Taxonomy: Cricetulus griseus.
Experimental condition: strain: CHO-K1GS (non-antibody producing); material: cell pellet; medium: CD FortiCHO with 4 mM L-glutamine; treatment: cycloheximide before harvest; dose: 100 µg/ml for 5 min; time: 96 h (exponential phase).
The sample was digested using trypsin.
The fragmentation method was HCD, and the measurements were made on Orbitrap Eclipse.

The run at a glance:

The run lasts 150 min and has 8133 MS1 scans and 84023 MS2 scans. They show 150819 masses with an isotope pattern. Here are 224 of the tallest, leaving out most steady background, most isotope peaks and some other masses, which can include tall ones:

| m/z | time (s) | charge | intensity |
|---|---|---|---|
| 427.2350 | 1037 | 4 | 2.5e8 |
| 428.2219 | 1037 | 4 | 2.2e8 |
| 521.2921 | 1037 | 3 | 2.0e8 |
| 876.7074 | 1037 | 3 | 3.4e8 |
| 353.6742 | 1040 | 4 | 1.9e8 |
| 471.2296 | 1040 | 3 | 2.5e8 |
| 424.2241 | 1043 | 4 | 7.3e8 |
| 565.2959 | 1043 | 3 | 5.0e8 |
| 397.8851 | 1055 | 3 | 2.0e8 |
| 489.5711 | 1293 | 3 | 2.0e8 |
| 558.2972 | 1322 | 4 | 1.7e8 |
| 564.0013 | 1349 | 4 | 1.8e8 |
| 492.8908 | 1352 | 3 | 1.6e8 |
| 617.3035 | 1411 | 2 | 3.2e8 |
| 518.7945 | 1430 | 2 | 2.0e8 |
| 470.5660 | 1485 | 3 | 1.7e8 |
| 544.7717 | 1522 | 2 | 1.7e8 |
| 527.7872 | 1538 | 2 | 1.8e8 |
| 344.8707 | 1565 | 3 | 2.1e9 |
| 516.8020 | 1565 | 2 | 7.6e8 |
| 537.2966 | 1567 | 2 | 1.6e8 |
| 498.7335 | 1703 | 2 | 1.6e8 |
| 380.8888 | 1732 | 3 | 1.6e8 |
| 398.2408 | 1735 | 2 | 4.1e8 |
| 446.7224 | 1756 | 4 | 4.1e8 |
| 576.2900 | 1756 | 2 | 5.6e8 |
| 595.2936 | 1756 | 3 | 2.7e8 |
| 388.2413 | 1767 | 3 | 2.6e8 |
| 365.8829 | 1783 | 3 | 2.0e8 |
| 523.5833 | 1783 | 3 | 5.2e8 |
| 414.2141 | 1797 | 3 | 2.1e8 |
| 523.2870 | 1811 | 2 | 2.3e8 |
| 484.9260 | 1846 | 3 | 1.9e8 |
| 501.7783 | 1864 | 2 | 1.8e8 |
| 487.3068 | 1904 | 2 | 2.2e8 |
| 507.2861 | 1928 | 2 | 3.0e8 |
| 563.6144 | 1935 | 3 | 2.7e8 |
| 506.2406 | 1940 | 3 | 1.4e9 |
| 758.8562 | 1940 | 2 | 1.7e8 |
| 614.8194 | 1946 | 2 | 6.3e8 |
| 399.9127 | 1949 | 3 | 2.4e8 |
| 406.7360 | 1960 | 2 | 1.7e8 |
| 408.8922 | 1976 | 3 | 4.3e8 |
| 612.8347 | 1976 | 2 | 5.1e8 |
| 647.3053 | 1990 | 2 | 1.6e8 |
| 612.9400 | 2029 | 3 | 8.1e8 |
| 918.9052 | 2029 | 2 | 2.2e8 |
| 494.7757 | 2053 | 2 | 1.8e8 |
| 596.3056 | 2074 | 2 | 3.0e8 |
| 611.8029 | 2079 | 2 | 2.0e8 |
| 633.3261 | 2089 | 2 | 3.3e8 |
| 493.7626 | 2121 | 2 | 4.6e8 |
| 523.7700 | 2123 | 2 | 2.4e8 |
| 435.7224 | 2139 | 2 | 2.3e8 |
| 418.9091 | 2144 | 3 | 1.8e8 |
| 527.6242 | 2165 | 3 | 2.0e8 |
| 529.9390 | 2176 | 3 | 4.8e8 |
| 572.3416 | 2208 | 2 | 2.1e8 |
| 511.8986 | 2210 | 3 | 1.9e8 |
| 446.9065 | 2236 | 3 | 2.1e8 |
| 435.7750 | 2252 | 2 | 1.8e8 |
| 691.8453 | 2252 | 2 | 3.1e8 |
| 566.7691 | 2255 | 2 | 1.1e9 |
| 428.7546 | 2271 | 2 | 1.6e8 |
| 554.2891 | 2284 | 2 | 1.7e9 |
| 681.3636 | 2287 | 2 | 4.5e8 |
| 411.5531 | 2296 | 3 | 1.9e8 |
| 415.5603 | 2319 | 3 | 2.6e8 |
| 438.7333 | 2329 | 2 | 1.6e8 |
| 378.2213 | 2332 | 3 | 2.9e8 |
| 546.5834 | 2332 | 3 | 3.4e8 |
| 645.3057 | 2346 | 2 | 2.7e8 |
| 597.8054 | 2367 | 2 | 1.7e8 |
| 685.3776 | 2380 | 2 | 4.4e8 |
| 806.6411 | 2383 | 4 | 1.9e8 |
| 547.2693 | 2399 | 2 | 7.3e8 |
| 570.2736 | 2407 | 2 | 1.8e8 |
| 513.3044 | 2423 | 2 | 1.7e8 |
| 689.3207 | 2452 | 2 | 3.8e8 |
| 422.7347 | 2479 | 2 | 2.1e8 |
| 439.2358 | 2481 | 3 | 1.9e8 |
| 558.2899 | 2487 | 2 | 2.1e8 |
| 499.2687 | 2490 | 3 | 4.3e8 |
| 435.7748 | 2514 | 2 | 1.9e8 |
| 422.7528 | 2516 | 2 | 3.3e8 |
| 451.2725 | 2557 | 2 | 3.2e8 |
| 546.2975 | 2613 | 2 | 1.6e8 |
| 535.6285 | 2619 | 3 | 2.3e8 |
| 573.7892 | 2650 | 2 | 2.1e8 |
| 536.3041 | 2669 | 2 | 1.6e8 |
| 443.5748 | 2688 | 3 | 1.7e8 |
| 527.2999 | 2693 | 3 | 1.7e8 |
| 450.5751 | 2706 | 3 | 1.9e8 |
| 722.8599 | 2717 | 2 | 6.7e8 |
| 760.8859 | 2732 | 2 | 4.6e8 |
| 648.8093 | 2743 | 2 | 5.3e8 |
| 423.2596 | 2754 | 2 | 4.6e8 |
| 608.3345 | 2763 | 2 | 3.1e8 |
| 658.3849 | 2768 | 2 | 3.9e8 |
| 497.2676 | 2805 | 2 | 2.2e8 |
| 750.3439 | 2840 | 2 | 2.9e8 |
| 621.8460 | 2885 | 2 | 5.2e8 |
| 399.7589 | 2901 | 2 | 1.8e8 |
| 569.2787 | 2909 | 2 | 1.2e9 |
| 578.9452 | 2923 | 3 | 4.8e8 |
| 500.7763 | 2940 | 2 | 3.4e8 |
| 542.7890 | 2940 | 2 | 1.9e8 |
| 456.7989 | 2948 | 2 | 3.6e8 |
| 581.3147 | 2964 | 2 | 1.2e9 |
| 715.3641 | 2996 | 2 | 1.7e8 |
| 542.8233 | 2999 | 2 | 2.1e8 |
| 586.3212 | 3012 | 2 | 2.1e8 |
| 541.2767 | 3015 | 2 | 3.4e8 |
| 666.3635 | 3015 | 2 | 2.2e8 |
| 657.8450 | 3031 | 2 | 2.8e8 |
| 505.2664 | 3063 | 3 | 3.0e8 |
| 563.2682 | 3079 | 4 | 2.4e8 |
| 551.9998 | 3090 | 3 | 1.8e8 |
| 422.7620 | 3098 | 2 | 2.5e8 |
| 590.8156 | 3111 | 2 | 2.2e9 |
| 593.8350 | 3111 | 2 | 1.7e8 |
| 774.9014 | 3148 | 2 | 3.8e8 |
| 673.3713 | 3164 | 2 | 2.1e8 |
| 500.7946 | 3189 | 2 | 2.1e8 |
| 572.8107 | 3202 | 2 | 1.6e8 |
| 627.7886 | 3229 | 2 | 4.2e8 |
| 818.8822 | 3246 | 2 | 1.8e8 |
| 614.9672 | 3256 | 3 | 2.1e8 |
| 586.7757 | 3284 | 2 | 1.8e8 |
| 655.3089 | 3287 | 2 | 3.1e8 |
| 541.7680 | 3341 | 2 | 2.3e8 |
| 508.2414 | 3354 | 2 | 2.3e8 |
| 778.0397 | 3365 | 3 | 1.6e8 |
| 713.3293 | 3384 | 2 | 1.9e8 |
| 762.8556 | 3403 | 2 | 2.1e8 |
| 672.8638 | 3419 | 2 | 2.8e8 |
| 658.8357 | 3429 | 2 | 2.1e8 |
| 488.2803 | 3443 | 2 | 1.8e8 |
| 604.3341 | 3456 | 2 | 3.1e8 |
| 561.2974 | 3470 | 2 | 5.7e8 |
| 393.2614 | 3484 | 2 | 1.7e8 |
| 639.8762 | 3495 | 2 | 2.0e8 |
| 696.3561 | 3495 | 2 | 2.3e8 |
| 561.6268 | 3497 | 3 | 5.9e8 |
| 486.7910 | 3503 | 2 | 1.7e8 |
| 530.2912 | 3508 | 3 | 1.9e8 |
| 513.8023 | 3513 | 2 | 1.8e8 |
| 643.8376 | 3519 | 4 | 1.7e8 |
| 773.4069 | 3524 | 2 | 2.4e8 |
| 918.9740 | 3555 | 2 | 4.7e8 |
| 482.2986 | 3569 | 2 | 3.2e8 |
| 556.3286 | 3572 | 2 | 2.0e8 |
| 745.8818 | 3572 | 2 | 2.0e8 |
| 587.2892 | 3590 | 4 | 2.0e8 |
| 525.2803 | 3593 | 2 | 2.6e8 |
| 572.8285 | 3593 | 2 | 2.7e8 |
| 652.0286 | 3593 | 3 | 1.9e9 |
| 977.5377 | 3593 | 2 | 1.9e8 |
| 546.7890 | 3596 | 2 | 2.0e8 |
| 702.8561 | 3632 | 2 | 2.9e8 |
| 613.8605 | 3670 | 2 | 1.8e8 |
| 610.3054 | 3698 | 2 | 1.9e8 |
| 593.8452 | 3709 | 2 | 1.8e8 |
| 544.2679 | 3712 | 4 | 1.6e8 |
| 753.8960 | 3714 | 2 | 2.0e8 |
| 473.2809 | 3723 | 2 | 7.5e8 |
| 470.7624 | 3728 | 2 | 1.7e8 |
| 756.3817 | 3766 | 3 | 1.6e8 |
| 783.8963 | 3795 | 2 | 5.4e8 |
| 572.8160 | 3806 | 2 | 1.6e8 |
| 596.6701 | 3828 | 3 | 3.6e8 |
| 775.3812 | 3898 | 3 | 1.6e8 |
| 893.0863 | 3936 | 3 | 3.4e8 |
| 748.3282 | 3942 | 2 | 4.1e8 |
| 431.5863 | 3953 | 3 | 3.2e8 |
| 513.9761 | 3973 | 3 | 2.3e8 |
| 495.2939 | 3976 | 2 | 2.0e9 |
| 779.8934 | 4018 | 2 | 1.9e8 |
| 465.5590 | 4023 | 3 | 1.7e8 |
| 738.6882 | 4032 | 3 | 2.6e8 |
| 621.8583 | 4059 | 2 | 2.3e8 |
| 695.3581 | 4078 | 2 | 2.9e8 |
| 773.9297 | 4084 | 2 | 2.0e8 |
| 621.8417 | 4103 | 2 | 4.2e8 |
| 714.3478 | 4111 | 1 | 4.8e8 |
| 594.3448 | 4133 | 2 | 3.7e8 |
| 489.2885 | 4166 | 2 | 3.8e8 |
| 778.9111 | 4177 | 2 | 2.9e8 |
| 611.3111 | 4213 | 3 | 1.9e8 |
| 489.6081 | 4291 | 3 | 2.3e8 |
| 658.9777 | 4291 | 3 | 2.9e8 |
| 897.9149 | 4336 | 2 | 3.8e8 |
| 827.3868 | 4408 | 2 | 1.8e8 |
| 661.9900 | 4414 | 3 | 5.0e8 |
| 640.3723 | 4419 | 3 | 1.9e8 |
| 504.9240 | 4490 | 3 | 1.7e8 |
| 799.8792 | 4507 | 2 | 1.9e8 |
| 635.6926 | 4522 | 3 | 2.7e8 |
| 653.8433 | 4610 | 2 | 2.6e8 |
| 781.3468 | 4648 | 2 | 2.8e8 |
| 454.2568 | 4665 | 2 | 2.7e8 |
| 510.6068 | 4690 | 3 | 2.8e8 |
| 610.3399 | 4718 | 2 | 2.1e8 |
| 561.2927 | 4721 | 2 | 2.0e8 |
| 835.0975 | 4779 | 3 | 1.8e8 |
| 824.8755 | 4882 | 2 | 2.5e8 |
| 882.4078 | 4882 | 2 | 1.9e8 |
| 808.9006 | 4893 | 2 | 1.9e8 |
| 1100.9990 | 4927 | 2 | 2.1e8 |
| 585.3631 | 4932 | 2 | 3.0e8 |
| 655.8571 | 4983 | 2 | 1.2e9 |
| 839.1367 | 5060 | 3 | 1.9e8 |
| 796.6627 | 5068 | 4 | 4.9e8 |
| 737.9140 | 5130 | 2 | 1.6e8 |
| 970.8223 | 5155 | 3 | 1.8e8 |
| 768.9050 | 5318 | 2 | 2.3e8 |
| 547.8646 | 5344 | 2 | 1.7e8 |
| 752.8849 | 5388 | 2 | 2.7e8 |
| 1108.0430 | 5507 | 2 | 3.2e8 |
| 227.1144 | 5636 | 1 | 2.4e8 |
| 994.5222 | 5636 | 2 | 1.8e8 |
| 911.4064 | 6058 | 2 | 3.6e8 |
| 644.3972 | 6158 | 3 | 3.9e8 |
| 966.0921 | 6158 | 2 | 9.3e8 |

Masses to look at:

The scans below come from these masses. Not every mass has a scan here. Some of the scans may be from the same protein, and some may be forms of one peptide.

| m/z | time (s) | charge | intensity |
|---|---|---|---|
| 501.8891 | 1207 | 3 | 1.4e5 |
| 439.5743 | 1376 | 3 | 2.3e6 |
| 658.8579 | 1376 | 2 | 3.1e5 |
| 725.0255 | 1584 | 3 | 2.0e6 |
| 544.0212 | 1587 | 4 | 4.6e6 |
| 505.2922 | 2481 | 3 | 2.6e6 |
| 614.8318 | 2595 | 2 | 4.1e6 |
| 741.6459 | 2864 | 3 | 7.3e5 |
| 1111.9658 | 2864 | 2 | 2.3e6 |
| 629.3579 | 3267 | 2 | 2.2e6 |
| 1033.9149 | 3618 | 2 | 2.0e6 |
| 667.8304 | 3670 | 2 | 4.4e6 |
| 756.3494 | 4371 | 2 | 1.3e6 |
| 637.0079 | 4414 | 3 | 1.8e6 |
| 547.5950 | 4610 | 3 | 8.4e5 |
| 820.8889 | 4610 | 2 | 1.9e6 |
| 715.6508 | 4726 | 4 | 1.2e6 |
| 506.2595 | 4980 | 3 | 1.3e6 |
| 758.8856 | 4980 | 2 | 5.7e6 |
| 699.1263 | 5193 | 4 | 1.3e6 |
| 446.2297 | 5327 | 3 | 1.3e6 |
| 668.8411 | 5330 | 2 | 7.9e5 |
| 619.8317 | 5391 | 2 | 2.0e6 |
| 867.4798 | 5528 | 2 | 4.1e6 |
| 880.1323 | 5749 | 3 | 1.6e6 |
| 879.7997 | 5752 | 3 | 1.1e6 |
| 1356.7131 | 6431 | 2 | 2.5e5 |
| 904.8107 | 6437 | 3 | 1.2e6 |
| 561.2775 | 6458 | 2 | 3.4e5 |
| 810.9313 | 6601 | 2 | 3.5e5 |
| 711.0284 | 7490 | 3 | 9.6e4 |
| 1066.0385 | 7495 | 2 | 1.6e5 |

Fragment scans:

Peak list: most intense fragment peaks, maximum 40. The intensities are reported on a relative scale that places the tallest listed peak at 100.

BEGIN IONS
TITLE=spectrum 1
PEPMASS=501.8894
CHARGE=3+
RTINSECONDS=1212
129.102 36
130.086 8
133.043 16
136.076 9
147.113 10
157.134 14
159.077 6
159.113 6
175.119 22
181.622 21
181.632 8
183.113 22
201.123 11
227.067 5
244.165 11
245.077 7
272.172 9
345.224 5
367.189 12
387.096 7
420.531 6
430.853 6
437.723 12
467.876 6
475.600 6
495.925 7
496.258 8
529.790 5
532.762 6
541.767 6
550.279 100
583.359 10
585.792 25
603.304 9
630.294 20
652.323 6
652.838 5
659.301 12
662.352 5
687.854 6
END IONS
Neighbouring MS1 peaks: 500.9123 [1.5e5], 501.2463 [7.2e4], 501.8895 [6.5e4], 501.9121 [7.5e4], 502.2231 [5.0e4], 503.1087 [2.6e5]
ID: EDC(+57.02)PQDREELGR
Conf.: high
From: Sulfhydryl oxidase (Gfer, A0A8C2N2F4)
Annotation:
- y(1), 175.12
- y(3), 345.22
- y(5), 603.30
- y(7)(2+), 437.72
- y(9)(2+), 550.28
- y(9)(3+), 367.19
- y(10)(2+), 630.29
- y(10)(3+), 420.53
- b(2), 245.08
- y(9)-NH3(2+), 541.77
- b(2)-H2O, 227.07
- b(3)-H2O, 387.10
- immonium C(cam), 133.04

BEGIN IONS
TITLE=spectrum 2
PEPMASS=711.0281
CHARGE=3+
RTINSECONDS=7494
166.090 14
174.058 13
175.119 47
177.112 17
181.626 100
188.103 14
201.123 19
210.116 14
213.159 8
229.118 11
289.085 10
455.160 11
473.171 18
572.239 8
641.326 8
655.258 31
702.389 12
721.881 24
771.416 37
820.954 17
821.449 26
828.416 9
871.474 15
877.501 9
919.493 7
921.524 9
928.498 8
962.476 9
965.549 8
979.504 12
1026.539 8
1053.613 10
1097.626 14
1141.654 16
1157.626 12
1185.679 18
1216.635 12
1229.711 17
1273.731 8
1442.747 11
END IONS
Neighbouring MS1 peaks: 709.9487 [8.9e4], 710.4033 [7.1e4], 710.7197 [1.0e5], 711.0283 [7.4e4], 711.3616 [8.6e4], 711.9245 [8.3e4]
ID: (+42.01)-MDTTVVNLWTHFEQLVR
Conf.: high
From: Rac GTPase-activating protein 1 (Racgap1, G3HX62)
Annotation:
- y(1), 175.12
- y(7), 928.50
- y(11), 1442.75
- y(11)(2+), 721.88
- y(12)(2+), 771.42
- y(13)(2+), 820.95
- y(14)(2+), 871.47
- y(16)(2+), 979.50
- b(1), 174.06
- b(2), 289.09
- b(4)-H2O, 473.17
- b(5)-H2O, 572.24
- y(13)(2+) 13C, 821.45

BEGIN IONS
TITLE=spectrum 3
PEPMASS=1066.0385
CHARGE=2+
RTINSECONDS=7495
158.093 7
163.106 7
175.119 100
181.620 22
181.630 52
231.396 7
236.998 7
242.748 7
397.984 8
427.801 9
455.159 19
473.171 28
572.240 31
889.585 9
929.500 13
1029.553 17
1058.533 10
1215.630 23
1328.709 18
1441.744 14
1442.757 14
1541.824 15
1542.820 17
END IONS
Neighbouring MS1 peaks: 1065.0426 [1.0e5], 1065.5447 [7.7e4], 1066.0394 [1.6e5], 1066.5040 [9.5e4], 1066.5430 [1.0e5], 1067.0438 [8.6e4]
ID: (+42.01)-MDTTVVNLWTHFEQLVR
Conf.: fairly high
From: Rac GTPase-activating protein 1 (Racgap1, G3HX62)
Annotation:
- y(1), 175.12
- y(8), 1029.55
- y(9), 1215.63
- y(10), 1328.71
- y(11), 1442.76
- y(12), 1541.82
- y(1)-NH3, 158.09
- b(4)-H2O, 473.17
- b(5)-H2O, 572.24
- y(12) 13C, 1542.82

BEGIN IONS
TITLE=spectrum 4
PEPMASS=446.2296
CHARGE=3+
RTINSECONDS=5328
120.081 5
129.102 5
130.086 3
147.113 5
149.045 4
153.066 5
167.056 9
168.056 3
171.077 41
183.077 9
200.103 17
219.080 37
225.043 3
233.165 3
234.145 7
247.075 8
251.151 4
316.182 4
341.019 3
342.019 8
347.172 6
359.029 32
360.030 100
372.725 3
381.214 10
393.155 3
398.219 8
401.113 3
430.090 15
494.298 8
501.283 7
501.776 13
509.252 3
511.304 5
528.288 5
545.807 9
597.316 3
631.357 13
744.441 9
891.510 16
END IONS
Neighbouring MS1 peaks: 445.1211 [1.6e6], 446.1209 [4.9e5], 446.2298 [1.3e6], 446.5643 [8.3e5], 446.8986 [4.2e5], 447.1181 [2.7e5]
ID: DMAQFIHIFSK
Conf.: high
From: Sulfhydryl oxidase (Gfer, A0A8C2N2F4)
Annotation:
- y(1), 147.11
- y(2), 234.15
- y(3), 381.21
- y(4), 494.30
- y(5), 631.36
- y(5)(2+), 316.18
- y(6), 744.44
- y(6)(2+), 372.73
- y(7), 891.51
- y(9)(2+), 545.81
- b(2), 247.08
- y(1)-H2O, 129.10
- y(1)-NH3, 130.09
- y(8)-H2O(2+), 501.28
- y(8)-NH3(2+), 501.78
- a(2), 219.08
- int(AQF), 347.17
- int(FIH), 398.22
- int(FIHI), 511.30
- immonium F, 120.08

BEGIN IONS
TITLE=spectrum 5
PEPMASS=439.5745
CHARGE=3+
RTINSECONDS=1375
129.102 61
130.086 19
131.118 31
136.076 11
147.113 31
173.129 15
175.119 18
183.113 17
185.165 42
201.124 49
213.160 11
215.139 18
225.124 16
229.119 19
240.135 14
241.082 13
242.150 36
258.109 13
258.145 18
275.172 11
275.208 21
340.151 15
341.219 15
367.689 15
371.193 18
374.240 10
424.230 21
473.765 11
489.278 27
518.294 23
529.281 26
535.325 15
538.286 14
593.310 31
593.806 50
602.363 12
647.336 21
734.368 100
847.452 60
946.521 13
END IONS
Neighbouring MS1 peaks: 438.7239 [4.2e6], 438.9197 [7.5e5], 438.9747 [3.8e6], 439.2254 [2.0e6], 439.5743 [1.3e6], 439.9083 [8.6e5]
ID: LQEVLSENEKK
Conf.: high
From: Structural maintenance of chromosomes protein (Smc2, A0A9J7JAN7)
Annotation:
- y(1), 147.11
- y(2), 275.21
- y(4), 518.29
- y(5), 647.34
- y(6), 734.37
- y(6)(2+), 367.69
- y(7), 847.45
- y(7)(2+), 424.23
- y(8), 946.52
- y(8)(2+), 473.77
- y(9)(2+), 538.29
- b(2), 242.15
- b(3), 371.19
- y(1)-H2O, 129.10
- y(1)-NH3, 130.09
- y(9)-H2O(2+), 529.28
- y(10)-H2O(2+), 593.31
- y(10)-NH3(2+), 593.81
- b(2)-NH3, 225.12
- int(LS-CO), 173.13
- int(LS-H2O), 183.11
- int(VL-CO), 185.17
- int(LS), 201.12
- int(VL), 213.16
- int(EV), 229.12
- int(EK-H2O), 240.14
- int(QE), 258.11
- int(EK), 258.15

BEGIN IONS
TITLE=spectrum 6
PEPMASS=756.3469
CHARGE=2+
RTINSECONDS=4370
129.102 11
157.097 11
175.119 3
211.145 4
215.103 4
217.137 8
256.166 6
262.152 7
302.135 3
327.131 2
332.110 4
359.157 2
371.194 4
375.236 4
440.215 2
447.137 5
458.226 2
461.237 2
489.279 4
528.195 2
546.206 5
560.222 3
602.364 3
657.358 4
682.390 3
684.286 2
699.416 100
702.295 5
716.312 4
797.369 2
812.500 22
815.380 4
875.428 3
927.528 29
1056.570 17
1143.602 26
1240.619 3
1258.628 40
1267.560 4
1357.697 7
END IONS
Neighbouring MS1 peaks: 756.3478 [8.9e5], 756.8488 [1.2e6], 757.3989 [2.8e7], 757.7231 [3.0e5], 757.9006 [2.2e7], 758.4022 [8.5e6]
ID: MLNDYDWINAEK
Conf.: fairly high
From: Structural maintenance of chromosomes protein (Smc2, A0A9J7JAN7)
Annotation:
- y(4), 461.24
- y(7), 875.43
- y(10), 1267.56
- y(1)-H2O, 129.10
- a(2), 217.14

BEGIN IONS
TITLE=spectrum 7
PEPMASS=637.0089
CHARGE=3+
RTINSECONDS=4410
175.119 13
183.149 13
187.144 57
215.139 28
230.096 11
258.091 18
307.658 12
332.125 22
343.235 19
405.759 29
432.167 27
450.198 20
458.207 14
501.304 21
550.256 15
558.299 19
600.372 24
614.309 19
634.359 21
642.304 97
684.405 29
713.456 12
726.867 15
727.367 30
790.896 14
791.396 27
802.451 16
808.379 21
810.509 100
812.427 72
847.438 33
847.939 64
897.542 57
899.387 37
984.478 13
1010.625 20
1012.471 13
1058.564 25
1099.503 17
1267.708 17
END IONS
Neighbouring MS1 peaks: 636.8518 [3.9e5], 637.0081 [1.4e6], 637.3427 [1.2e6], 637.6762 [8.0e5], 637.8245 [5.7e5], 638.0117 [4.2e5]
ID: DRC(+57.02)PLPC(+57.02)ISPLVGTPVK
Conf.: high
From: Rac GTPase-activating protein 1 (Racgap1, G3HX62)
Annotation:
- y(3), 343.24
- y(5), 501.30
- y(6), 600.37
- y(7), 713.46
- y(8), 810.51
- y(8)(2+), 405.76
- y(9), 897.54
- y(10), 1010.63
- y(12), 1267.71
- y(12)(2+), 634.36
- b(3), 432.17
- b(5), 642.30
- b(7), 899.39
- b(7)(2+), 450.20
- b(8), 1012.47
- b(9), 1099.50
- b(9)(2+), 550.26
- a(5), 614.31
- a(8), 984.48
- int(C(+57.02)P-CO), 230.10
- int(C(+57.02)P), 258.09
- int(PC(+57.02)IS), 458.21

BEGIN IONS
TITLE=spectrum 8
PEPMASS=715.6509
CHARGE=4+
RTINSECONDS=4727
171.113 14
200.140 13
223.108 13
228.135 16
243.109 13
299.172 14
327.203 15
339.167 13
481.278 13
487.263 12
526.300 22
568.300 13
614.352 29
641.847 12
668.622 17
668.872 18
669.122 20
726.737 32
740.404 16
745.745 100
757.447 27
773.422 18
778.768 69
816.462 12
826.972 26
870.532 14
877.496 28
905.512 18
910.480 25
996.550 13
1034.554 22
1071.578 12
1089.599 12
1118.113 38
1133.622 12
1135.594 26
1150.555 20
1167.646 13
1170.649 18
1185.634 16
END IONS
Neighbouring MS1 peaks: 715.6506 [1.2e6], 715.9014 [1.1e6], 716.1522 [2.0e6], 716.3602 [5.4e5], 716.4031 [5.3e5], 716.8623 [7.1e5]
ID: VAQNLVGPNNVHVALSLVEYKPELQK
Conf.: fairly high
From: Structural maintenance of chromosomes protein (Smc2, A0A9J7JAN7)
Annotation:
- y(5), 614.35
- y(7), 905.51
- y(8), 1034.55
- y(9), 1133.62
- y(15)(2+), 877.50
- y(19)(2+), 1089.60
- y(19)(3+), 726.74
- y(20)(2+), 1118.11
- y(20)(3+), 745.75
- y(21)(2+), 1167.65
- y(21)(3+), 778.77
- y(22)(3+), 816.46
- b(2), 171.11
- b(3), 299.17
- b(5), 526.30
- int(NL-CO), 200.14
- int(NL), 228.14
- int(QN), 243.11
- int(NLV), 327.20

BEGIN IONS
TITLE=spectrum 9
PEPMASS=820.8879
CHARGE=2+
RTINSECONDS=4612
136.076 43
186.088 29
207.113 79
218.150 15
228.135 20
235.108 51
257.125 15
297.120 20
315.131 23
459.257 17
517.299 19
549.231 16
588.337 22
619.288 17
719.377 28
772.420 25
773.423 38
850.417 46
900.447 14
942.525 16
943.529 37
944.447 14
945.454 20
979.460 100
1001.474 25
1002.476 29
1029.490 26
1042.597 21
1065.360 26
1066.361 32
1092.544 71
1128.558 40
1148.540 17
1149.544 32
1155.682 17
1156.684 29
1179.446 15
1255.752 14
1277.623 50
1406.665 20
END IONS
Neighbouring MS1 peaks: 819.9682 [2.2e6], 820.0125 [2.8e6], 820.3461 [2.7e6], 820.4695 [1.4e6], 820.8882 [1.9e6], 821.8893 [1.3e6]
ID: AYEGQIEMMAAEVAK
Conf.: high
From: Structural maintenance of chromosomes protein (Smc2, A0A9J7JAN7)
Annotation:
- y(2), 218.15
- y(5), 517.30
- y(6), 588.34
- y(7), 719.38
- y(8), 850.42
- y(9), 979.46
- y(10), 1092.54
- y(12), 1277.62
- y(13), 1406.67
- b(2), 235.11
- b(5), 549.23
- a(2), 207.11
- int(GQ), 186.09
- int(EGQ-H2O), 297.12
- int(EGQ), 315.13
- immonium Y, 136.08
Probable co-eluting peptide: DM(+15.99)HGDSEYNIMFGPDIC(+57.02)GPGTK (3+, m/z 819.68): y(5) 459.26, y(6) 619.29, y(9) 944.45, y(10) 1001.47, b(9) 1065.36, y(11) 1148.54

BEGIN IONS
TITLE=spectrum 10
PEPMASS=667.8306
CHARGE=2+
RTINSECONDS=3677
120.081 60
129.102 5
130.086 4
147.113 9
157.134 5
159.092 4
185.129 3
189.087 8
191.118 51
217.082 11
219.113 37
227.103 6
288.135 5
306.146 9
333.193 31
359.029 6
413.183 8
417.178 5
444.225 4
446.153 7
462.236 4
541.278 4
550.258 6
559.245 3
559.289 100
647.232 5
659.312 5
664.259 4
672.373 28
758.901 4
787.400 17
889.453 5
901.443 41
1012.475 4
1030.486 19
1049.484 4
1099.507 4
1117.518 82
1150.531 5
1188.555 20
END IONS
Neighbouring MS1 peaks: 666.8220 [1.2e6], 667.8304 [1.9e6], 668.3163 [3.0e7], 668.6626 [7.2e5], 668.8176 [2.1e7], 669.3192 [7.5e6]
ID: ALTC(+57.02)EIEELEK
Conf.: fairly high
From: Structural maintenance of chromosomes protein (Smc2, A0A9J7JAN7)
Annotation:
- y(1), 147.11
- y(7), 889.45
- y(8), 1049.48
- y(9), 1150.53
- b(2), 185.13
- b(10), 1188.56
- y(1)-H2O, 129.10
- y(1)-NH3, 130.09
- a(2), 157.13
- precursor-NH3(2+), 659.31
Probable co-eluting peptide: FASENDLPEWK (2+, m/z 668.32): b(2) 219.11, b(3) 306.15, y(2) 333.19, y(3) 462.24, y(4) 559.29, b(6) 664.26, y(5) 672.37, y(6) 787.40, y(7) 901.44, y(8) 1030.49, y(9) 1117.52

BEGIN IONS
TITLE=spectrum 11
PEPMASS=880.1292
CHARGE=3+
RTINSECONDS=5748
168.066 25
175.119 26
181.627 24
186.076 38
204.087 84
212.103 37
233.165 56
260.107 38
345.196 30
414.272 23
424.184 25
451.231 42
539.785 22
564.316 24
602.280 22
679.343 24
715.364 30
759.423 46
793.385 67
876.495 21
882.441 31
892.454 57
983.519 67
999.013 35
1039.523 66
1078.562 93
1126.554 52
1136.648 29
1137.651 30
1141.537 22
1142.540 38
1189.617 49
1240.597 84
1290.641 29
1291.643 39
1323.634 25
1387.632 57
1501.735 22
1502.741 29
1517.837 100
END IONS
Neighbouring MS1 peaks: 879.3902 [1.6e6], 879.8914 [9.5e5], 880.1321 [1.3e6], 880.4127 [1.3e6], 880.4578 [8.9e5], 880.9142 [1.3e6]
ID: IFGPTIVAHTVPN(+0.98)PDPVTMFQDIK
Conf.: low
Runners-up: IFGPTIVAHTVPNPDPVTMFQDIK via the M+1 peak, very low
From: Rac GTPase-activating protein 1 (Racgap1, G3HX62), if the peptide is right
Annotation for the leading candidate:
- y(7), 882.44
- y(9), 1078.56
- y(9)(2+), 539.79
- y(11), 1290.64
- y(22)(2+), 1189.62
- b(11), 1136.65
- a(2), 233.17
- b(11) 13C, 1137.65
- y(11) 13C, 1291.64

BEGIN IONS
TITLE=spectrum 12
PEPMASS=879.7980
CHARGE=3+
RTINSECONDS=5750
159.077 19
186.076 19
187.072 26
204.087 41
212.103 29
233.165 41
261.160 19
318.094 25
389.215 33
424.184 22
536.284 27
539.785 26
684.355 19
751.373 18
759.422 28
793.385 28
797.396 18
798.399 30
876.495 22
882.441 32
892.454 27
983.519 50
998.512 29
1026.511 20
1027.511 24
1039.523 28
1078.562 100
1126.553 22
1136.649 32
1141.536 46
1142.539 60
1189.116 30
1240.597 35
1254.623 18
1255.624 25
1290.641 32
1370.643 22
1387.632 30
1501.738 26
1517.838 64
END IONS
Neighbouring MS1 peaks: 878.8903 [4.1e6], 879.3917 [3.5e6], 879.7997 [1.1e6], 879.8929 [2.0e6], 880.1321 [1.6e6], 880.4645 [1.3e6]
ID: IFGPTIVAHTVPNPDPVTMFQDIK
Conf.: low
From: Rac GTPase-activating protein 1 (Racgap1, G3HX62), if the peptide is right
Annotation:
- y(7), 882.44
- y(9), 1078.56
- y(9)(2+), 539.79
- y(11), 1290.64
- y(13), 1501.74
- y(13)(2+), 751.37
- y(22)(2+), 1189.12
- b(2), 261.16
- b(11), 1136.65
- a(2), 233.17
- int(PNPD), 424.18

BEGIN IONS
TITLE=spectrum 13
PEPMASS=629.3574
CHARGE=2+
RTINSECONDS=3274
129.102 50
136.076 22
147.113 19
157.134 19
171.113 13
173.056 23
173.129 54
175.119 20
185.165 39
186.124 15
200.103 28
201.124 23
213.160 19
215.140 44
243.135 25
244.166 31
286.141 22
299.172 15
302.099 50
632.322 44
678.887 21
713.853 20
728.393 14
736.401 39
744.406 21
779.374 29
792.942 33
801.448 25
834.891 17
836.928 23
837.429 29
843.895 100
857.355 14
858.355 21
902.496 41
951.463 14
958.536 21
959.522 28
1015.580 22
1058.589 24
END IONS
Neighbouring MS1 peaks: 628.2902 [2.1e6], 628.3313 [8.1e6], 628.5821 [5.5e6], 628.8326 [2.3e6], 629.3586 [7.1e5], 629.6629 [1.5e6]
ID: EIITAQDNIIK
Conf.: fairly high
From: Structural maintenance of chromosomes protein (Smc2, A0A9J7JAN7)
Annotation:
- y(1), 147.11
- y(7), 801.45
- y(8), 902.50
- y(9), 1015.58
- b(2), 243.14
- y(1)-H2O, 129.10
- a(2), 215.14

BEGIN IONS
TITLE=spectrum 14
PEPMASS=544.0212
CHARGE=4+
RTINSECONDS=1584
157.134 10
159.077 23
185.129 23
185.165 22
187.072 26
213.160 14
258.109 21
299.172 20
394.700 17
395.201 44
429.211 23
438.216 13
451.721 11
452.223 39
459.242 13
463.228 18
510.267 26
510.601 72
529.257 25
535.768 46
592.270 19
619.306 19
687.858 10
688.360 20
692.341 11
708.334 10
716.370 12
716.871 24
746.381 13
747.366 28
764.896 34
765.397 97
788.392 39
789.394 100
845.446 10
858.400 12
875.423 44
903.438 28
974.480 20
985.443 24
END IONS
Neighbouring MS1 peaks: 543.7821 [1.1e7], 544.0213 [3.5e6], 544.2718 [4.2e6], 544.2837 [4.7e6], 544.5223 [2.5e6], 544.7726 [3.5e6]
ID: DAAASASAPGPQGLQHGKPPC(+57.02)R
Conf.: fairly high
From: Sulfhydryl oxidase (Gfer, A0A8C2N2F4)
Annotation:
- y(4), 529.26
- y(12)(2+), 687.86
- y(13)(2+), 716.37
- y(14)(2+), 764.90
- y(14)(3+), 510.27
- b(2), 187.07
- b(3), 258.11
- a(2), 159.08

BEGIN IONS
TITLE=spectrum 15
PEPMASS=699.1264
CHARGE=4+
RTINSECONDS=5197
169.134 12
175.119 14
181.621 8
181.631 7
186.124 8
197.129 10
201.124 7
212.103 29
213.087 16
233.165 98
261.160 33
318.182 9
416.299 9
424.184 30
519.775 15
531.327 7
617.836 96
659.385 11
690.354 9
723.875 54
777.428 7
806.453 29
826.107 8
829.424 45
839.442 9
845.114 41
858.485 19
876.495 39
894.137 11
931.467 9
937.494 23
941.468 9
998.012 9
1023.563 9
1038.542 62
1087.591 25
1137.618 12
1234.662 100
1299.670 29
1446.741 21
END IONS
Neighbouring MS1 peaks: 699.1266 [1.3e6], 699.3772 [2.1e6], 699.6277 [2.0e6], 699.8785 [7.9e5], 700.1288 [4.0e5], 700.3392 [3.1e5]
ID: IFGPTIVAHTVPNPDPVTMFQDIKR
Conf.: high
From: Rac GTPase-activating protein 1 (Racgap1, G3HX62)
Annotation:
- y(1), 175.12
- y(3), 416.30
- y(4), 531.33
- y(5), 659.39
- y(6), 806.45
- y(7), 937.49
- y(8), 1038.54
- y(8)(2+), 519.78
- y(9), 1137.62
- y(10), 1234.66
- y(10)(2+), 617.84
- y(12), 1446.74
- y(12)(2+), 723.88
- y(14)(2+), 829.42
- y(17)(2+), 998.01
- y(22)(3+), 826.11
- y(23)(3+), 845.11
- y(24)(3+), 894.14
- b(2), 261.16
- b(3), 318.18
- a(2), 233.17
- int(VP-CO), 169.13
- int(VP), 197.13
- int(TV), 201.12
- int(PN), 212.10
- int(PD), 213.09
- int(PNPD), 424.18

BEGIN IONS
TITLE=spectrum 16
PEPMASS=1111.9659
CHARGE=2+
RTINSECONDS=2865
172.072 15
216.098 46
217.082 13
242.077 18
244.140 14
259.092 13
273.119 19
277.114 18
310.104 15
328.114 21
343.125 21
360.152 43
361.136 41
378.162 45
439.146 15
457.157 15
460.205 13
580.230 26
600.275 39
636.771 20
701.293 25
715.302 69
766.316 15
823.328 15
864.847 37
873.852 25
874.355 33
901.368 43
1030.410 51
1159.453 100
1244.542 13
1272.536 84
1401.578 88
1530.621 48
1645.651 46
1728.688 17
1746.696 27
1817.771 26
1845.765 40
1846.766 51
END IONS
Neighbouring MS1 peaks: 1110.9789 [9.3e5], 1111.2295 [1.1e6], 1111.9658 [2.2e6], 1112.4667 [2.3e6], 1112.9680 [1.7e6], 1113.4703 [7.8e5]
ID: RSGPSDDGEEELEEDTVTNGS
Conf.: high
From: Small nuclear ribonucleoprotein polypeptide A' (Snrpa1, A0A3L7HXL1)
Annotation:
- y(3), 277.11
- y(4), 378.16
- b(2), 244.14
- b(6), 600.28
- b(7), 715.30
- b(9), 901.37
- b(10), 1030.41
- b(11), 1159.45
- b(11)(2+), 580.23
- b(12), 1272.54
- b(12)(2+), 636.77
- b(13), 1401.58
- b(13)(2+), 701.29
- b(14), 1530.62
- b(15), 1645.65
- b(15)(2+), 823.33
- b(16), 1746.70
- b(16)(2+), 873.85
- b(17), 1845.77
- y(4)-H2O, 360.15
- y(4)-NH3, 361.14
- y(5)-NH3, 460.21
- b(16)-H2O, 1728.69
- b(16)-H2O(2+), 864.85
- a(12), 1244.54
- a(17), 1817.77
- int(NG), 172.07
- int(TN), 216.10
- int(DT), 217.08
- int(EE), 259.09
- int(TNG), 273.12
- b(16)(2+) 13C, 874.36
- b(17) 13C, 1846.77

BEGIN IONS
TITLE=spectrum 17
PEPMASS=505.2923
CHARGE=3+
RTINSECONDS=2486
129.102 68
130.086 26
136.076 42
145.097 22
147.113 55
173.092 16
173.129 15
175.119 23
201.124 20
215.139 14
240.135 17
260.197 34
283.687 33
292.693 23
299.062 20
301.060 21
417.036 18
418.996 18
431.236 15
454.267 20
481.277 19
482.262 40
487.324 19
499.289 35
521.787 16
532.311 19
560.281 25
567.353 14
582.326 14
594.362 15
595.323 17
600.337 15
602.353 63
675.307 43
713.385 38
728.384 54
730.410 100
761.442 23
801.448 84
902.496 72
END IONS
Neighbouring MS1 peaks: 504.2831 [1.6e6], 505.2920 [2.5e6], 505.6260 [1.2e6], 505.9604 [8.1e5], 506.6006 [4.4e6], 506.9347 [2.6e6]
Relative to scan 13, the neutral mass is about 256.15 Da heavier. Shared peaks include scan 13's y(1), y(7) and y(8). Shifted by that mass: scan 13's b(2) to 499.29 (b(4) here).
ID: QKEIITAQDNIIK
Conf.: high
From: Structural maintenance of chromosomes protein (Smc2, A0A9J7JAN7)
Annotation:
- y(1), 147.11
- y(2), 260.20
- y(4), 487.32
- y(5), 602.35
- y(6), 730.41
- y(7), 801.45
- y(8), 902.50
- b(4), 499.29
- y(1)-H2O, 129.10
- y(1)-NH3, 130.09
- y(6)-NH3, 713.39
- b(2)-NH3, 240.14
- b(4)-H2O, 481.28
- b(4)-NH3, 482.26
- b(5)-H2O, 594.36
- int(TA-CO), 145.10
- int(TA), 173.09
- int(IT), 215.14

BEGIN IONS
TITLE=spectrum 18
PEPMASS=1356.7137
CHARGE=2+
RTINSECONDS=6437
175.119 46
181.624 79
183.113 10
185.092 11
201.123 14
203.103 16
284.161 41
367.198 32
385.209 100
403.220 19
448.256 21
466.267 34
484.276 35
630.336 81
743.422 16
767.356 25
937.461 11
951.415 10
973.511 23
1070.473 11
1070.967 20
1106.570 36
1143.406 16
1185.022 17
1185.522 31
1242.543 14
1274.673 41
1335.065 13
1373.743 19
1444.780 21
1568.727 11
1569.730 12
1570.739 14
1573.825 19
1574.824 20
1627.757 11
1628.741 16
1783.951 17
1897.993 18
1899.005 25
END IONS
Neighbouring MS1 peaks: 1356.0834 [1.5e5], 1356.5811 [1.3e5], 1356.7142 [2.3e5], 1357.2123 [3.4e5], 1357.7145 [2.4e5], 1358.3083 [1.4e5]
ID: TTVTVPTDGGPIEAVSTIETLPAWTR
Conf.: fairly high
From: Rac GTPase-activating protein 1 (Racgap1, G3HX62)
Annotation:
- y(1), 175.12
- y(5), 630.34
- y(6), 743.42
- y(8), 973.51
- y(11), 1274.67
- y(12), 1373.74
- y(13), 1444.78
- y(14), 1573.83
- y(16), 1783.95
- y(18), 1897.99
- b(2), 203.10
- b(4), 403.22
- b(2)-H2O, 185.09
- b(3)-H2O, 284.16
- b(4)-H2O, 385.21
- b(5)-H2O, 484.28
- int(TV-H2O), 183.11
- int(TV), 201.12
- y(14) 13C, 1574.82
- y(18) 13C, 1899.01

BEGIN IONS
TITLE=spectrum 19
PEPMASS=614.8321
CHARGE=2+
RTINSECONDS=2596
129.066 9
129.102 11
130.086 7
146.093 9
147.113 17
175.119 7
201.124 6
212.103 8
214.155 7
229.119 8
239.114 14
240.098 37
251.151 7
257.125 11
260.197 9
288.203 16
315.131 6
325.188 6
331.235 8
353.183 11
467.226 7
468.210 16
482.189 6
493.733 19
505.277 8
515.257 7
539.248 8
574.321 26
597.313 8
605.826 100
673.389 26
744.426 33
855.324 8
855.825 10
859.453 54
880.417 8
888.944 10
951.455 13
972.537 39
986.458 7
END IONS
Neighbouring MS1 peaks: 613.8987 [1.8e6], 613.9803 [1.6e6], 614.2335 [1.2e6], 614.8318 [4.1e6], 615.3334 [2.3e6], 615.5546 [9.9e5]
ID: QQLDAVNEAIK
Conf.: high
From: Structural maintenance of chromosomes protein (Smc2, A0A9J7JAN7)
Annotation:
- y(1), 147.11
- y(2), 260.20
- y(3), 331.24
- y(5), 574.32
- y(6), 673.39
- y(7), 744.43
- y(8), 859.45
- y(9), 972.54
- b(2), 257.13
- y(1)-H2O, 129.10
- y(1)-NH3, 130.09
- b(2)-H2O, 239.11
- b(2)-NH3, 240.10
- b(3)-NH3, 353.18
- b(4)-H2O, 467.23
- b(4)-NH3, 468.21
- b(5)-NH3, 539.25
- b(8)-H2O, 880.42
- b(9)-H2O, 951.46
- precursor-H2O(2+), 605.83
- int(LD-CO), 201.12
- int(LD), 229.12
- int(NEA), 315.13

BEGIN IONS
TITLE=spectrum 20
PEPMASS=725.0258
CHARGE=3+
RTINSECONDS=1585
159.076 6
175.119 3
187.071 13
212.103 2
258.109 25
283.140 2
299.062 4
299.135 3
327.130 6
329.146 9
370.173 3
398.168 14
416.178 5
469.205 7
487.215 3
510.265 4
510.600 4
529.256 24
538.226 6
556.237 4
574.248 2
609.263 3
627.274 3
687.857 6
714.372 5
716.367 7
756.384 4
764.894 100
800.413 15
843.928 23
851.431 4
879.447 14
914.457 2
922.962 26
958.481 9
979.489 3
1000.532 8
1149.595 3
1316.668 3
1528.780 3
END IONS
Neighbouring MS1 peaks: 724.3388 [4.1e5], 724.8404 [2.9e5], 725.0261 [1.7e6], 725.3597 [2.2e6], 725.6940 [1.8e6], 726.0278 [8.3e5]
The same neutral mass as scan 14, at another charge and at about the same time. The peaks in common include scan 14's b(2), b(3), y(4), y(12)(2+), y(13)(2+) and y(14)(2+).
ID: DAAASASAPGPQGLQHGKPPC(+57.02)R
Conf.: high
From: Sulfhydryl oxidase (Gfer, A0A8C2N2F4)
Annotation:
- y(1), 175.12
- y(4), 529.26
- y(6), 714.37
- y(7), 851.43
- y(8), 979.49
- y(10), 1149.60
- y(12)(2+), 687.86
- y(13)(2+), 716.37
- y(14), 1528.78
- y(14)(2+), 764.89
- y(15)(2+), 800.41
- y(16)(2+), 843.93
- y(17)(2+), 879.45
- y(18)(2+), 922.96
- y(19)(2+), 958.48
- b(2), 187.07
- b(3), 258.11
- b(4), 329.15
- b(5), 416.18
- b(6), 487.22
- b(7), 574.25
- y(14)-NH3(2+), 756.38
- y(18)-NH3(2+), 914.46
- b(5)-H2O, 398.17
- b(6)-H2O, 469.21
- b(7)-H2O, 556.24
- b(8)-H2O, 627.27
- a(2), 159.08
- int(GPQ), 283.14

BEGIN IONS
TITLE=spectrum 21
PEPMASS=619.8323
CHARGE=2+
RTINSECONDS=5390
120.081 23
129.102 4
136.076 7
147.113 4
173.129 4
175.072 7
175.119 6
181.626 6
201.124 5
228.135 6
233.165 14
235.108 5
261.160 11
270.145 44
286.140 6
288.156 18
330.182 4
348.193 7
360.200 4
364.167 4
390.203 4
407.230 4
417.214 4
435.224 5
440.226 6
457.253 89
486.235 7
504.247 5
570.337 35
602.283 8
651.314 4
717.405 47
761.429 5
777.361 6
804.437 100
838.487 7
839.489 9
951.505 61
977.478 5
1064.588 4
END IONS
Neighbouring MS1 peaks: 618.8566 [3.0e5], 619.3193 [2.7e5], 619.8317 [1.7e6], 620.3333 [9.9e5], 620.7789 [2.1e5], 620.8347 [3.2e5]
ID: SSLFSFLPGGAR
Conf.: high
From: Sulfhydryl oxidase (Gfer, A0A8C2N2F4)
Annotation:
- y(1), 175.12
- y(4), 360.20
- y(5), 457.25
- y(6), 570.34
- y(7), 717.41
- y(8), 804.44
- y(9), 951.51
- y(10), 1064.59
- b(2), 175.07
- b(3), 288.16
- b(4), 435.22
- y(5)-NH3, 440.23
- b(3)-H2O, 270.15
- b(4)-H2O, 417.21
- b(5)-H2O, 504.25
- b(6)-H2O, 651.31
- a(4), 407.23
- int(SL-CO), 173.13
- int(SL), 201.12
- int(LF-CO), 233.17
- int(FS), 235.11
- int(LF), 261.16
- int(SLF-H2O), 330.18
- int(SLF), 348.19
- immonium F, 120.08

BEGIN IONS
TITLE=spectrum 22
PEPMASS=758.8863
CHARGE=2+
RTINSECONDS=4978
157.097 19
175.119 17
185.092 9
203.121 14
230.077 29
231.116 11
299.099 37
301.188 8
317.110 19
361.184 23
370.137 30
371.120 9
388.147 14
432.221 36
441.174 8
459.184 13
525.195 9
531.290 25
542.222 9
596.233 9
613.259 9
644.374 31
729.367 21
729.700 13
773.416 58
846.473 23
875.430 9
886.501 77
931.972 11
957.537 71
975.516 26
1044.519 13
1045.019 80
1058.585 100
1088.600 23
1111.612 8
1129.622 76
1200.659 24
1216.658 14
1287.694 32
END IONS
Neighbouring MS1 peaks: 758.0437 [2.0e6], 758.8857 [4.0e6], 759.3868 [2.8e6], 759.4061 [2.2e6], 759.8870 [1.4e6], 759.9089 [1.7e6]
ID: DNSAATALELVAGER
Conf.: high
From: Structural maintenance of chromosomes protein (Smc2, A0A9J7JAN7)
Annotation:
- y(1), 175.12
- y(3), 361.18
- y(4), 432.22
- y(5), 531.29
- y(6), 644.37
- y(7), 773.42
- y(8), 886.50
- y(9), 957.54
- y(10), 1058.59
- y(11), 1129.62
- y(12), 1200.66
- y(13), 1287.69
- b(2), 230.08
- b(3), 317.11
- b(4), 388.15
- b(5), 459.18
- y(11)-H2O, 1111.61
- b(3)-H2O, 299.10
- b(4)-H2O, 370.14
- b(4)-NH3, 371.12
- b(5)-H2O, 441.17
- b(6)-H2O, 542.22
- b(7)-H2O, 613.26
Probable co-eluting peptide: VMAGALEGDLFIGPK (2+, m/z 759.41): b(2) 231.12, y(3) 301.19, y(8) 846.47, y(9) 975.52, y(10) 1088.60, y(12) 1216.66

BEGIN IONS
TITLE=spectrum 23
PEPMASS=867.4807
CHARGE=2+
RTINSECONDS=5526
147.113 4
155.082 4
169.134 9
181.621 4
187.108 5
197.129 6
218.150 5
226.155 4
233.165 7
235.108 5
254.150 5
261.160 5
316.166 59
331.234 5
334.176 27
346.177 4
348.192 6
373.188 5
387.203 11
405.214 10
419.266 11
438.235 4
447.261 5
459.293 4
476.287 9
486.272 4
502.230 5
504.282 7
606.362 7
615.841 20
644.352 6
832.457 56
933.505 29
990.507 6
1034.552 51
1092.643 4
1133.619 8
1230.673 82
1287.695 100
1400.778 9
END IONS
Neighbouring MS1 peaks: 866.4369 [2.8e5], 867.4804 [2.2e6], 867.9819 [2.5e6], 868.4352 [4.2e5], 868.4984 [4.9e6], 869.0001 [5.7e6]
ID: VSFLGPVTTPEFQLAK
Conf.: high
From: Rac GTPase-activating protein 1 (Racgap1, G3HX62)
Annotation:
- y(1), 147.11
- y(2), 218.15
- y(3), 331.23
- y(4), 459.29
- y(5), 606.36
- y(7), 832.46
- y(8), 933.51
- y(9), 1034.55
- y(10), 1133.62
- y(11), 1230.67
- y(11)(2+), 615.84
- y(12), 1287.70
- y(12)(2+), 644.35
- y(13), 1400.78
- b(2), 187.11
- b(3), 334.18
- b(4), 447.26
- b(5), 504.28
- b(3)-H2O, 316.17
- b(5)-H2O, 486.27
- a(4), 419.27
- a(5), 476.29
- int(GP), 155.08
- int(PV-CO), 169.13
- int(PV), 197.13
- int(FL-CO), 233.17
- int(SF), 235.11
- int(GPV), 254.15
- int(FL), 261.16
- int(SFL), 348.19
- int(SFLG), 405.21
- int(PEFQ), 502.23

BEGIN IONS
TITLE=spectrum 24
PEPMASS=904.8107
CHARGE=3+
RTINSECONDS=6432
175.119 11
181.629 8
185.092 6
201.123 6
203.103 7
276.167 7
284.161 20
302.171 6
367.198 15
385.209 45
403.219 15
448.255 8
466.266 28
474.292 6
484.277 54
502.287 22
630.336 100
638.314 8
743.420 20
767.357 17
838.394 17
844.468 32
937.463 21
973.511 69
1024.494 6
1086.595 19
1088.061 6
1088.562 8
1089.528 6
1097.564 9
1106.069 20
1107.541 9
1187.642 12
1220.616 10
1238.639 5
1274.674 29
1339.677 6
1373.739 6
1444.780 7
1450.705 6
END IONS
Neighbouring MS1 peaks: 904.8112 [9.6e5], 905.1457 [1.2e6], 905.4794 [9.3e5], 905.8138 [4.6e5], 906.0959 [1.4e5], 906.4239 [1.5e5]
The same neutral mass as scan 18, at another charge and at about the same time. Recurring here: that scan's b(4), y(1), y(5), y(6), y(8), y(11), y(12) and y(13).
ID: TTVTVPTDGGPIEAVSTIETLPAWTR
Conf.: high
From: Rac GTPase-activating protein 1 (Racgap1, G3HX62)
Annotation:
- y(1), 175.12
- y(2), 276.17
- y(5), 630.34
- y(6), 743.42
- y(7), 844.47
- y(8), 973.51
- y(9), 1086.60
- y(10), 1187.64
- y(11), 1274.67
- y(12), 1373.74
- y(13), 1444.78
- y(21)(2+), 1106.07
- b(2), 203.10
- b(3), 302.17
- b(4), 403.22
- b(5), 502.29
- b(14), 1339.68
- y(21)-NH3(2+), 1097.56
- b(2)-H2O, 185.09
- b(3)-H2O, 284.16
- b(4)-H2O, 385.21
- b(5)-H2O, 484.28
- a(5), 474.29
- int(TV), 201.12

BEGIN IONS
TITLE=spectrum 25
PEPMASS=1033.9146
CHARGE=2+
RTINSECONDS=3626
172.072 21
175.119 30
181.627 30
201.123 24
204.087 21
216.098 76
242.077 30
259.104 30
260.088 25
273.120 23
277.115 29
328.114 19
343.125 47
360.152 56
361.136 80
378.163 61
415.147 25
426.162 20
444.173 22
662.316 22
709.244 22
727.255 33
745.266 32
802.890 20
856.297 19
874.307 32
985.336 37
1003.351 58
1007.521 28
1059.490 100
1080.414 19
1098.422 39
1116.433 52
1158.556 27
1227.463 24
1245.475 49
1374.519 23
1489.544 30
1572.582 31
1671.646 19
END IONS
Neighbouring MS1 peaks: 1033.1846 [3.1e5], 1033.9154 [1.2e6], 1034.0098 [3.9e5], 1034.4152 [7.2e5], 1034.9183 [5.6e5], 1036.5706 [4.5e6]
Against scan 16, this peptide measures about 156.10 Da lighter. The peaks in common include scan 16's y(3) and y(4). Shifted by that mass: that scan's b(6) to 444.17 (b(5) here), b(9) to 745.27 (b(8) here), b(10) to 874.31 (b(9) here), b(11) to 1003.35 (b(10) here), b(12) to 1116.43 (b(11) here).
ID: SGPSDDGEEELEEDTVTNGS
Conf.: high
From: Small nuclear ribonucleoprotein polypeptide A' (Snrpa1, A0A3L7HXL1)
Annotation:
- y(3), 277.12
- y(4), 378.16
- b(5), 444.17
- b(8), 745.27
- b(9), 874.31
- b(10), 1003.35
- b(11), 1116.43
- b(12), 1245.48
- b(13), 1374.52
- b(14), 1489.54
- y(3)-H2O, 259.10
- y(3)-NH3, 260.09
- y(4)-H2O, 360.15
- y(4)-NH3, 361.14
- b(5)-H2O, 426.16
- b(8)-H2O, 727.26
- b(9)-H2O, 856.30
- b(10)-H2O, 985.34
- b(11)-H2O, 1098.42
- b(12)-H2O, 1227.46
- b(15)-H2O, 1572.58
- b(16)-H2O, 1671.65
- int(NG), 172.07
- int(TV), 201.12
- int(TN), 216.10
- int(TNG), 273.12
- int(PSDD), 415.15

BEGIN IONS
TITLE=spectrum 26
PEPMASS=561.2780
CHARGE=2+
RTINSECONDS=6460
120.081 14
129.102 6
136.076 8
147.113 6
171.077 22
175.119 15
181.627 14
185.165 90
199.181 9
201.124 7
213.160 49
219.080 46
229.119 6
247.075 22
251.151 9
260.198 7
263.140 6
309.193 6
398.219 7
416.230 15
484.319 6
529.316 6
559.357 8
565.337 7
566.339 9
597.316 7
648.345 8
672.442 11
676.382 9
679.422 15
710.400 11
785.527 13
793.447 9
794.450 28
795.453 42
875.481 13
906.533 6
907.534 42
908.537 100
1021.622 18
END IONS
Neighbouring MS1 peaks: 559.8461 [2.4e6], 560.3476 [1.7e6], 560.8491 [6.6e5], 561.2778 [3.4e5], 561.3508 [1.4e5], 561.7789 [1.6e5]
Compared with scan 4, this peptide measures about 215.13 Da lighter. The peaks in common include scan 4's b(2). Shifted by that mass: scan 4's y(5) to 416.23 (y(3) here), y(6) to 529.32 (y(4) here), y(7) to 676.38 (y(5) here).
ID: DMAQFIHIF
Conf.: fairly high
From: Sulfhydryl oxidase (Gfer, A0A8C2N2F4)
Annotation:
- y(3), 416.23
- y(4), 529.32
- y(5), 676.38
- y(7), 875.48
- b(2), 247.08
- y(3)-H2O, 398.22
- a(2), 219.08
- immonium F, 120.08

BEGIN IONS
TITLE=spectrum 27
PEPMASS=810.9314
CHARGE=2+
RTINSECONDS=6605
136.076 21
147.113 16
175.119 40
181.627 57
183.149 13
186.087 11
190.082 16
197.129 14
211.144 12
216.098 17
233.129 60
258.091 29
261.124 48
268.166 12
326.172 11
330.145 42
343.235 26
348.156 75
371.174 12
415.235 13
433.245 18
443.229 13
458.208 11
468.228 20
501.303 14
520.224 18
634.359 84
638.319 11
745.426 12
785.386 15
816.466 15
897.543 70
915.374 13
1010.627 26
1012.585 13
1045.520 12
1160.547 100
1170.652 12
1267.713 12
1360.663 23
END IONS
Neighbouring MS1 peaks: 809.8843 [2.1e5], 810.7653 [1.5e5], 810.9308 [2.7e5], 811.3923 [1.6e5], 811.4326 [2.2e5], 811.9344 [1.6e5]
Against scan 7, the neutral mass is about 288.16 Da lighter. Recurring here: that scan's y(3), y(5), y(9), y(10), y(12) and y(12)(2+).
ID: C(+39.99)PLPC(+57.02)ISPLVGTPVK
Conf.: medium
From: Rac GTPase-activating protein 1 (Racgap1, G3HX62), if the peptide is right
Annotation:
- y(1), 147.11
- y(3), 343.24
- y(5), 501.30
- y(9), 897.54
- y(10), 1010.63
- y(11), 1170.65
- y(12), 1267.71
- y(12)(2+), 634.36
- int(LPC(+57.02)), 371.17
- int(PC(+57.02)IS), 458.21
- int(PLPC(+57.02)), 468.23

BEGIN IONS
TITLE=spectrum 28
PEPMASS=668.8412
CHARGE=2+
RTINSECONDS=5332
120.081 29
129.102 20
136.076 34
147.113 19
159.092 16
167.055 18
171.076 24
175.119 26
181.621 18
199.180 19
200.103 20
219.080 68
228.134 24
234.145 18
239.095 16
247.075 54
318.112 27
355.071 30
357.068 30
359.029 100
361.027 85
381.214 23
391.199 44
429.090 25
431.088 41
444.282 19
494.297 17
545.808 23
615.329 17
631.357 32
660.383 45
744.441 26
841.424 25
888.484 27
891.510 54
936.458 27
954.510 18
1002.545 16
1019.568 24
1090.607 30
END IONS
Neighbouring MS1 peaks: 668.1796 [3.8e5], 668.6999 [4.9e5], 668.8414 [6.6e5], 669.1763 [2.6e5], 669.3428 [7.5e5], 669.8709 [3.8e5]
Same neutral mass as scan 4, at another charge and at about the same time. Recurring here: scan 4's y(1), y(2), y(3), y(4), y(5), y(6), y(7) and y(9)(2+).
ID: DMAQFIHIFSK
Conf.: high
From: Sulfhydryl oxidase (Gfer, A0A8C2N2F4)
Annotation:
- y(1), 147.11
- y(2), 234.15
- y(3), 381.21
- y(4), 494.30
- y(5), 631.36
- y(6), 744.44
- y(7), 891.51
- y(8), 1019.57
- y(9), 1090.61
- y(9)(2+), 545.81
- b(2), 247.08
- b(3), 318.11
- y(1)-H2O, 129.10
- y(8)-NH3, 1002.55
- a(2), 219.08
- immonium F, 120.08

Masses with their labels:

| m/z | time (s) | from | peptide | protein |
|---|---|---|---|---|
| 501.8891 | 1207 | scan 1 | EDC(+57.02)PQDREELGR | Gfer |
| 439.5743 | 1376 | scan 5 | LQEVLSENEKK | Smc2 |
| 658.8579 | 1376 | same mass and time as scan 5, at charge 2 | LQEVLSENEKK | Smc2 |
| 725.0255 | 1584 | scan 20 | DAAASASAPGPQGLQHGKPPC(+57.02)R | Gfer |
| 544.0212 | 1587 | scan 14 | DAAASASAPGPQGLQHGKPPC(+57.02)R | Gfer |
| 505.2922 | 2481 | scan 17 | QKEIITAQDNIIK | Smc2 |
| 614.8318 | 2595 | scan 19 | QQLDAVNEAIK | Smc2 |
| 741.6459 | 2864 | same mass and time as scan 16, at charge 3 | RSGPSDDGEEELEEDTVTNGS | Snrpa1 |
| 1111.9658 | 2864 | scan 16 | RSGPSDDGEEELEEDTVTNGS | Snrpa1 |
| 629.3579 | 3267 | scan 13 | EIITAQDNIIK | Smc2 |
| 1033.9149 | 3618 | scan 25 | SGPSDDGEEELEEDTVTNGS | Snrpa1 |
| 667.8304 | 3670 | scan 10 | ALTC(+57.02)EIEELEK | Smc2 |
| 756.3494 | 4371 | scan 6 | MLNDYDWINAEK | Smc2 |
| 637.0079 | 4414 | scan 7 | DRC(+57.02)PLPC(+57.02)ISPLVGTPVK | Racgap1 |
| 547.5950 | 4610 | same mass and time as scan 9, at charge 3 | AYEGQIEMMAAEVAK | Smc2 |
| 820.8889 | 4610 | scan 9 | AYEGQIEMMAAEVAK | Smc2 |
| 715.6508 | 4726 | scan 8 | VAQNLVGPNNVHVALSLVEYKPELQK | Smc2 |
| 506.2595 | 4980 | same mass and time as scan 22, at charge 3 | DNSAATALELVAGER | Smc2 |
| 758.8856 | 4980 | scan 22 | DNSAATALELVAGER | Smc2 |
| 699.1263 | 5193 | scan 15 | IFGPTIVAHTVPNPDPVTMFQDIKR | Racgap1 |
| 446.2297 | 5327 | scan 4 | DMAQFIHIFSK | Gfer |
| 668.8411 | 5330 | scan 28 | DMAQFIHIFSK | Gfer |
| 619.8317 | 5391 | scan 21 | SSLFSFLPGGAR | Gfer |
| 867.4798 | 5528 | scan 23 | VSFLGPVTTPEFQLAK | Racgap1 |
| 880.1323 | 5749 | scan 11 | IFGPTIVAHTVPN(+0.98)PDPVTMFQDIK (only a guess) | Racgap1, if the peptide is right |
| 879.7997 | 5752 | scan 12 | IFGPTIVAHTVPNPDPVTMFQDIK (uncertain) | Racgap1, if the peptide is right |
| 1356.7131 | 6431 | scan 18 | TTVTVPTDGGPIEAVSTIETLPAWTR | Racgap1 |
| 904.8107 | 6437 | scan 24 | TTVTVPTDGGPIEAVSTIETLPAWTR | Racgap1 |
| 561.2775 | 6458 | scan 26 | DMAQFIHIF | Gfer |
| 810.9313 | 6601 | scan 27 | C(+39.99)PLPC(+57.02)ISPLVGTPVK (uncertain) | Racgap1, if the peptide is right |
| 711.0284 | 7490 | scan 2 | (+42.01)-MDTTVVNLWTHFEQLVR | Racgap1 |
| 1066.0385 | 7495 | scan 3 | (+42.01)-MDTTVVNLWTHFEQLVR | Racgap1 |

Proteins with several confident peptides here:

- Scans 1, 4, 14, 20, 21, 26 and 28: 5 peptides of Sulfhydryl oxidase (Gfer, A0A8C2N2F4). These scans cover residues 152-163, 183-204, 225-236 and 260-270 of its 337 residues.
- Scans 2, 3, 7, 15, 18, 23 and 24: 5 peptides of Rac GTPase-activating protein 1 (Racgap1, G3HX62). These scans cover residues 1-17, 220-245, 330-346, 500-524 and 569-584 of its 628 residues. Scans 11, 12 and 27 may belong here too.
- Scans 5, 6, 8, 9, 10, 13, 17, 19 and 22: 9 peptides of Structural maintenance of chromosomes protein (Smc2, A0A9J7JAN7). These scans cover residues 263-273, 276-286, 534-548, 593-618, 838-863, 878-890 and 934-945 of its 1191 residues.
- Scans 16 and 25: 2 peptides of Small nuclear ribonucleoprotein polypeptide A' (Snrpa1, A0A3L7HXL1). These scans cover residues 235-255 of its 255 residues.